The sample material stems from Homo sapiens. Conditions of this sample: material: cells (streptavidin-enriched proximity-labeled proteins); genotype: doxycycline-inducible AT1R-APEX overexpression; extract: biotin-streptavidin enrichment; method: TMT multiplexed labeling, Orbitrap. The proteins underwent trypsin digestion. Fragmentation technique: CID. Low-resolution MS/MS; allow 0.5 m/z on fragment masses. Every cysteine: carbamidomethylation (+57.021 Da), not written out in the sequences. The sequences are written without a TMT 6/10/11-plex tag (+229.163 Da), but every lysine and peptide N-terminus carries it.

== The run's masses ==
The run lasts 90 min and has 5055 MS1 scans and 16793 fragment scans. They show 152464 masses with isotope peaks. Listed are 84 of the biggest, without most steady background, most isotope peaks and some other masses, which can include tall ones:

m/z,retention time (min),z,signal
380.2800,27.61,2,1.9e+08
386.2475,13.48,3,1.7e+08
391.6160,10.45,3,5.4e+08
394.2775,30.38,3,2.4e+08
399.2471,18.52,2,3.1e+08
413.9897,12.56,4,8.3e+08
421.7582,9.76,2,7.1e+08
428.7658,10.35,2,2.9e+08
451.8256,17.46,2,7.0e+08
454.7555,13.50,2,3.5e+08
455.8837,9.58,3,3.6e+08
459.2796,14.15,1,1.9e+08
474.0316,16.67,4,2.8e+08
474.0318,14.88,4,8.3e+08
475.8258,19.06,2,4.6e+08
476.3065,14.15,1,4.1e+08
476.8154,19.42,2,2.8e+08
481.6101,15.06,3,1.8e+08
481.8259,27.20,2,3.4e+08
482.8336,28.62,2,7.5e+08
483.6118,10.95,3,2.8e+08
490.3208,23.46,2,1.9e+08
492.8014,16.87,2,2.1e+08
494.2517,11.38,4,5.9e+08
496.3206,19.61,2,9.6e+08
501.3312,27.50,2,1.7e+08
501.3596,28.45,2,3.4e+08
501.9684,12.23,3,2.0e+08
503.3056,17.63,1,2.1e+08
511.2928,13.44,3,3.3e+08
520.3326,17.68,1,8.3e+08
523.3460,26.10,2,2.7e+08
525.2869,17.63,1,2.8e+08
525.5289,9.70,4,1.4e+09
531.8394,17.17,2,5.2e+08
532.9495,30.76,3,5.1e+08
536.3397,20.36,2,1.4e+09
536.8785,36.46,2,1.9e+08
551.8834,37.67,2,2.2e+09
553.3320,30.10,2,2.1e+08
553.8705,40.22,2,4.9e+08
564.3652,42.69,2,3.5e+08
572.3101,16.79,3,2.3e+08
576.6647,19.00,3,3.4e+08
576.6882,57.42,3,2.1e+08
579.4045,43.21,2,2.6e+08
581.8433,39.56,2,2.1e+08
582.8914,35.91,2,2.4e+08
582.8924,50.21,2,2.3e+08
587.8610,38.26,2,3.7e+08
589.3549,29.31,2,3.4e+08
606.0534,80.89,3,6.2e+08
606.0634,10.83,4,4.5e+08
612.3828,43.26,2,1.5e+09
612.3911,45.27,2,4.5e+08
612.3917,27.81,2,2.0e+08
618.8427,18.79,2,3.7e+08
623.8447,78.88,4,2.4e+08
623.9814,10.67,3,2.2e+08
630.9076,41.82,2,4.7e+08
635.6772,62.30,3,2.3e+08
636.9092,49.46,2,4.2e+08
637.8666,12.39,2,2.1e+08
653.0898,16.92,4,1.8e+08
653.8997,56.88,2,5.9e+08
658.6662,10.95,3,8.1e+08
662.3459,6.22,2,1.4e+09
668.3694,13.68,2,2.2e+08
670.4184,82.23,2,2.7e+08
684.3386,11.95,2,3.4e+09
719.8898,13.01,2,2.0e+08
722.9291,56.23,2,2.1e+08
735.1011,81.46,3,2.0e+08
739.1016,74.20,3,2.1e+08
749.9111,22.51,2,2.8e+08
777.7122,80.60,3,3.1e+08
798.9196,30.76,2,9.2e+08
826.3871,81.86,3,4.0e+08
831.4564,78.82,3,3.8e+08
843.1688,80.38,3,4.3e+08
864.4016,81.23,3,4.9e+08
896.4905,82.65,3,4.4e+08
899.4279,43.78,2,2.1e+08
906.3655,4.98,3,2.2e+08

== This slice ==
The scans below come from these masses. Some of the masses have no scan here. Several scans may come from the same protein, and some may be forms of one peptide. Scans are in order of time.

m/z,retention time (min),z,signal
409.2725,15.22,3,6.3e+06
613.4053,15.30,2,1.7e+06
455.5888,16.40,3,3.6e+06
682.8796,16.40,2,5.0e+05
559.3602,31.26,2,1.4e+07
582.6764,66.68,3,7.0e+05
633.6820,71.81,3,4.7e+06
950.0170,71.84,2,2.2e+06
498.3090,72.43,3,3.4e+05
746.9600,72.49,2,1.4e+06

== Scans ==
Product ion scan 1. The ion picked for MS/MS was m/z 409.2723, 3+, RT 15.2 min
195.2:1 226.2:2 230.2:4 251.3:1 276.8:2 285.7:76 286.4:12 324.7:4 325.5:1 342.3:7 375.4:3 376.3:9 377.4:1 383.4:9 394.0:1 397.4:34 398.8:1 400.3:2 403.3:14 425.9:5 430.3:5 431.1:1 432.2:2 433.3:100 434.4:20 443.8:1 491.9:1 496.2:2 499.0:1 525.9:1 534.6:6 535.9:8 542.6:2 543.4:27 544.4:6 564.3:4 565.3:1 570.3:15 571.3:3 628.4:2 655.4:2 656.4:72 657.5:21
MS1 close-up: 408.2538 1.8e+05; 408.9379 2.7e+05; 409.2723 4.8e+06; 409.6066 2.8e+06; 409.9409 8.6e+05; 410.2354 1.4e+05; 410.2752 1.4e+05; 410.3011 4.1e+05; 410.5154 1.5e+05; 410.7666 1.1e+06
Matched peaks: 285.7 -> y3 2+ | 342.3 -> y4 2+ | 376.3 -> y1 | 377.4 -> y1 M+1 | 397.4 -> b5 2+ | 403.3 -> precursor-H2O 3+ | 425.9 -> b6 2+ | 430.3 -> b2 | 433.3 -> y2 | 434.4 -> y2 M+1 | 543.4 -> b3 | 544.4 -> b3 M+1 | 570.3 -> y3 | 571.3 -> y3 M+1 | 656.4 -> b4 | 657.5 -> b4 M+1
Matches: {"SILLHGK": "99%"}
Source protein: Sodium/potassium-transporting ATPase subunit alpha-1 (ATP1A1, P05023)

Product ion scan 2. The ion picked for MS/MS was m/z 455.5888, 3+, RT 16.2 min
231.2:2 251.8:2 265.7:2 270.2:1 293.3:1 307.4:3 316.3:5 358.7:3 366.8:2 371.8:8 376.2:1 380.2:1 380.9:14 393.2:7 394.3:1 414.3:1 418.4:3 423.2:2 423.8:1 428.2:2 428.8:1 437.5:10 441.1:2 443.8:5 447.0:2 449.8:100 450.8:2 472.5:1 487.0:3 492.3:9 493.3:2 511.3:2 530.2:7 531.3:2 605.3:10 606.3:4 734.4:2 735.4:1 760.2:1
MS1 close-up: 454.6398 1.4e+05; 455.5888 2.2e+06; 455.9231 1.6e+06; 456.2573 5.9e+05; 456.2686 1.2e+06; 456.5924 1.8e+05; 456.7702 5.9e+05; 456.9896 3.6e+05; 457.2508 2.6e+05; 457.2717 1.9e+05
Matched peaks: 316.3 -> b3 2+ | 358.7 -> y6-H2O 2+ | 371.8 -> b4-H2O 2+ | 380.9 -> b4 2+ | 418.4 -> y7 2+ | 428.2 -> b5-H2O 2+ | 437.5 -> b5 2+ | 449.8 -> precursor-H2O 3+ | 492.3 -> y4 | 493.3 -> y4 M+1 | 530.2 -> b2 | 531.3 -> b2 M+1 | 605.3 -> y5 | 606.3 -> y5 M+1 | 734.4 -> y6 | 735.4 -> y6 M+1
Matches: {"YHTEIVFAR": "99%"}
Source protein: Sodium/potassium-transporting ATPase subunit alpha-1 (ATP1A1, P05023)

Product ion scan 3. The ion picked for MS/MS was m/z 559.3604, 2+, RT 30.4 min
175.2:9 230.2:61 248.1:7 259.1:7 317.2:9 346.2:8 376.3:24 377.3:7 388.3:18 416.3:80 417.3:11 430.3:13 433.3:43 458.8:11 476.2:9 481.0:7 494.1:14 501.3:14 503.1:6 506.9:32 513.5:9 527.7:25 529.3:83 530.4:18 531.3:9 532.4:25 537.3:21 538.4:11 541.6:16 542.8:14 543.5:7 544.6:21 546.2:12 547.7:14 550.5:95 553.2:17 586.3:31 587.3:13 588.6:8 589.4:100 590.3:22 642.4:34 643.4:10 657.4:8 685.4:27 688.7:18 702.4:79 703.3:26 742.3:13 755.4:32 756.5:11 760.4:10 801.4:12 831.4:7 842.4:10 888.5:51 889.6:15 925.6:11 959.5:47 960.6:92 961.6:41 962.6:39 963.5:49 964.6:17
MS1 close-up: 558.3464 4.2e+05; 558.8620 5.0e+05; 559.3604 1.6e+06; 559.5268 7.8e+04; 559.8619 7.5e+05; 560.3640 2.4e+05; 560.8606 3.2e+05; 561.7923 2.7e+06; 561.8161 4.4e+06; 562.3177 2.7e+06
Matched peaks: 175.2 -> y1 | 259.1 -> y2-NH3 | 317.2 -> b1 | 346.2 -> y3-NH3 | 430.3 -> b2 | 476.2 -> y4 | 501.3 -> a3 | 529.3 -> b3 | 530.4 -> b3 M+1 | 550.5 -> precursor-H2O 2+ | 589.4 -> y5 | 590.3 -> y5 M+1 | 642.4 -> b4 | 643.4 -> b4 M+1 | 755.4 -> b5 | 756.5 -> b5 M+1 | 801.4 -> y7 | 842.4 -> b6 | 925.6 -> b7-H2O
Matches: {"SIVLLSTR": "99%"}
Source protein: Cell surface hyaluronidase CEMIP2 (CEMIP2, Q9UHN6)

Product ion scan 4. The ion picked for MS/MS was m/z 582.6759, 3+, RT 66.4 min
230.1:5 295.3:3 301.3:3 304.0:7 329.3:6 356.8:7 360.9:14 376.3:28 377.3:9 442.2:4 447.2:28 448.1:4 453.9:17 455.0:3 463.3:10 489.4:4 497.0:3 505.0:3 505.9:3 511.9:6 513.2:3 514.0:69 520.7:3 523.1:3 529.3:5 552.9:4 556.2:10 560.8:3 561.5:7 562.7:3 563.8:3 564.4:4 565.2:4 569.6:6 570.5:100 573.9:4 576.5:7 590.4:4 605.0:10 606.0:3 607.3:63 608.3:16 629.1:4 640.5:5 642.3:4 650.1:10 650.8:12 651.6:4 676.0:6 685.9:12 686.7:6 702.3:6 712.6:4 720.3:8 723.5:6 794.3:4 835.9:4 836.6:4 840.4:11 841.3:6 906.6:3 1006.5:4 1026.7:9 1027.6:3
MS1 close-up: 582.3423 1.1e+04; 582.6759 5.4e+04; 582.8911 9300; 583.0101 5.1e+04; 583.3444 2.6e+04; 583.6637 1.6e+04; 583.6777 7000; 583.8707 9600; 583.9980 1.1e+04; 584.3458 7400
Matched peaks: 360.9 -> y4 2+ | 376.3 -> y1 | 377.3 -> y1 M+1 | 447.2 -> y2 | 448.1 -> y2 M+1 | 453.9 -> y5 2+ | 514.0 -> b7 2+ | 570.5 -> b8 2+ | 607.3 -> y3 | 608.3 -> y3 M+1 | 650.8 -> b9 2+ | 685.9 -> b10 2+ | 720.3 -> y4 | 840.4 -> b6 | 841.3 -> b6 M+1 | 1026.7 -> b7 | 1027.6 -> b7 M+1
Matches: {"IAANLQWICAK": "99%"}
Source protein: Calmodulin-regulated spectrin-associated protein 1 (CAMSAP1, Q5T5Y3)

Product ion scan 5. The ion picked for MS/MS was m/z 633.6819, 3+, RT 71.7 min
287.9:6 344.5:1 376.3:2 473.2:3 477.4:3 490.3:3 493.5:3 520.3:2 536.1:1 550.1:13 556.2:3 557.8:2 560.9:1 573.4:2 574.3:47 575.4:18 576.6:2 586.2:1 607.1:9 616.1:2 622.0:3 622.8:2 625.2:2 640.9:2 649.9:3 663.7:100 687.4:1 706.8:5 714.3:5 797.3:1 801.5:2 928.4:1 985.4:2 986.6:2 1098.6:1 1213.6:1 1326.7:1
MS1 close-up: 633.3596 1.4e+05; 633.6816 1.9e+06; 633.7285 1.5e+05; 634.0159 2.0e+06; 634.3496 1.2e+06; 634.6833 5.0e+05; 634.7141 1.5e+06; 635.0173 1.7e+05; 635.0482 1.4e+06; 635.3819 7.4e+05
Matched peaks: 287.9 -> y3 2+ | 376.3 -> y1 | 490.3 -> b2 | 493.5 -> b6 2+ | 550.1 -> b7 2+ | 556.2 -> y3-H2O | 574.3 -> y3 | 575.4 -> y3 M+1 | 607.1 -> b8 2+ | 663.7 -> b9 2+ | 985.4 -> b6
Matches: {"YPCFMGINIPTK": "99%"}
Source protein: Amidophosphoribosyltransferase (PPAT, Q06203)

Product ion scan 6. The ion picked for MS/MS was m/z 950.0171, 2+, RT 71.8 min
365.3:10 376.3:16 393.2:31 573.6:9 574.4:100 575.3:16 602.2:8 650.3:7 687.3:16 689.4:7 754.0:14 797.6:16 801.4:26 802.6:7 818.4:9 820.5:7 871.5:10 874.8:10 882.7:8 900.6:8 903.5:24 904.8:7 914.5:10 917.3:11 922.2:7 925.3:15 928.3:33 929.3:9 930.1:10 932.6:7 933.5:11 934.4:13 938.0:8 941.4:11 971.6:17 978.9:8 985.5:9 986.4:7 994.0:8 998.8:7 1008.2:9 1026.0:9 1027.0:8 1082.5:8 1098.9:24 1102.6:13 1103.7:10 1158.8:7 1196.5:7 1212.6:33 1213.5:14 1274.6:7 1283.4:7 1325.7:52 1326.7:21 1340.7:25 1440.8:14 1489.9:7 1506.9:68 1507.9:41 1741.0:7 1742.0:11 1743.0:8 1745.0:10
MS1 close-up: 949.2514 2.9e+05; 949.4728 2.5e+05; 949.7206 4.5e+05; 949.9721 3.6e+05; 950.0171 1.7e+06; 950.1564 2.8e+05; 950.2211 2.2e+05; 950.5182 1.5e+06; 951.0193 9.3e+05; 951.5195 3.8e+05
Same neutral mass as scan 5, in a different charge state and at about the same time. Recurring here: that scan's b6, y1 and y3.
Matched peaks: 365.3 -> a1 | 376.3 -> y1 | 393.2 -> b1 | 574.4 -> y3 | 575.3 -> y3 M+1 | 650.3 -> b3 | 687.3 -> y4 | 754.0 -> y11 2+ | 797.6 -> b4 | 801.4 -> y5 | 802.6 -> y5 M+1 | 900.6 -> a5 | 914.5 -> y6 | 928.3 -> b5 | 929.3 -> b5 M+1 | 971.6 -> y7 | 985.5 -> b6 | 986.4 -> b6 M+1 | 1102.6 -> y8 | 1103.7 -> y8 M+1 | 1212.6 -> b8 | 1213.5 -> b8 M+1 | 1325.7 -> b9 | 1326.7 -> b9 M+1 | 1489.9 -> y11-NH3 | 1506.9 -> y11 | 1507.9 -> y11 M+1
Matches: {"YPCFMGINIPTK": "99%"}
Source protein: Amidophosphoribosyltransferase (PPAT, Q06203)

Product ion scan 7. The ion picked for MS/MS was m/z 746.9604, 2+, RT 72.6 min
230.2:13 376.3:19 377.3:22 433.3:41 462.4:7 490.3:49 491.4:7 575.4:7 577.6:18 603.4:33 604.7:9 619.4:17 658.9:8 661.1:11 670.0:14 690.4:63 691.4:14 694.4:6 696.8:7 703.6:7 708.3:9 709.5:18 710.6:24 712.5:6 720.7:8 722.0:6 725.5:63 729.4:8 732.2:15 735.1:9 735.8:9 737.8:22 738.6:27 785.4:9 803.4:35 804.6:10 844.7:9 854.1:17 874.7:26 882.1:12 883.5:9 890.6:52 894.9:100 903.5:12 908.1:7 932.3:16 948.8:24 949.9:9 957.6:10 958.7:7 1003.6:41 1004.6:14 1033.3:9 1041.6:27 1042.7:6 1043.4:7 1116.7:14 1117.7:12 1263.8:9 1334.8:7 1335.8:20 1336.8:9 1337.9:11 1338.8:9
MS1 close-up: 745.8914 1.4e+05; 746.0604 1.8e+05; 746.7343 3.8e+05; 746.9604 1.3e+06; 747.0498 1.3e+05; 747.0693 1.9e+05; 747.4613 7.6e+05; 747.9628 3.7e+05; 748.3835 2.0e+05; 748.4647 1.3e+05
Matched peaks: 376.3 -> y1 | 377.3 -> b1 | 462.4 -> a2 | 490.3 -> y2 or b2 | 575.4 -> a3 | 603.4 -> b3 | 619.4 -> y3 | 690.4 -> y4 | 691.4 -> y4 M+1 | 737.8 -> precursor-H2O 2+ | 785.4 -> y5-H2O or b5-H2O | 803.4 -> y5 | 804.6 -> y5 M+1 | 874.7 -> b6 | 890.6 -> y6 | 1003.6 -> y7 | 1004.6 -> y7 M+1 | 1116.7 -> y8
Matches: {"FLLSLAENK": "99%"}
Source protein: C-Maf-inducing protein (CMIP, Q8IY22)

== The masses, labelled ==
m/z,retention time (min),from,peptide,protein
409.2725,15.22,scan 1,SILLHGK,ATP1A1
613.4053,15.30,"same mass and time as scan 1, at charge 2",SILLHGK,ATP1A1
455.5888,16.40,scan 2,YHTEIVFAR,ATP1A1
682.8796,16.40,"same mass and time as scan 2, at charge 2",YHTEIVFAR,ATP1A1
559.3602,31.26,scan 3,SIVLLSTR,CEMIP2
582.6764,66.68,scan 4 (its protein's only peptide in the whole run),IAANLQWICAK,CAMSAP1 (rests on one peptide)
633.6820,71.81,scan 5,YPCFMGINIPTK,PPAT
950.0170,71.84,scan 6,YPCFMGINIPTK,PPAT
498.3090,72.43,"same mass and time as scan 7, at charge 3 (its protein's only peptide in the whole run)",FLLSLAENK,CMIP (rests on one peptide)
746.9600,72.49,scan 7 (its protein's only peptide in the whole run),FLLSLAENK,CMIP (rests on one peptide)

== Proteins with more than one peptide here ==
- Scans 1 and 2: 2 peptides of Sodium/potassium-transporting ATPase subunit alpha-1 (ATP1A1, P05023). These scans cover residues 520-526 and 684-692 of its 1023 residues.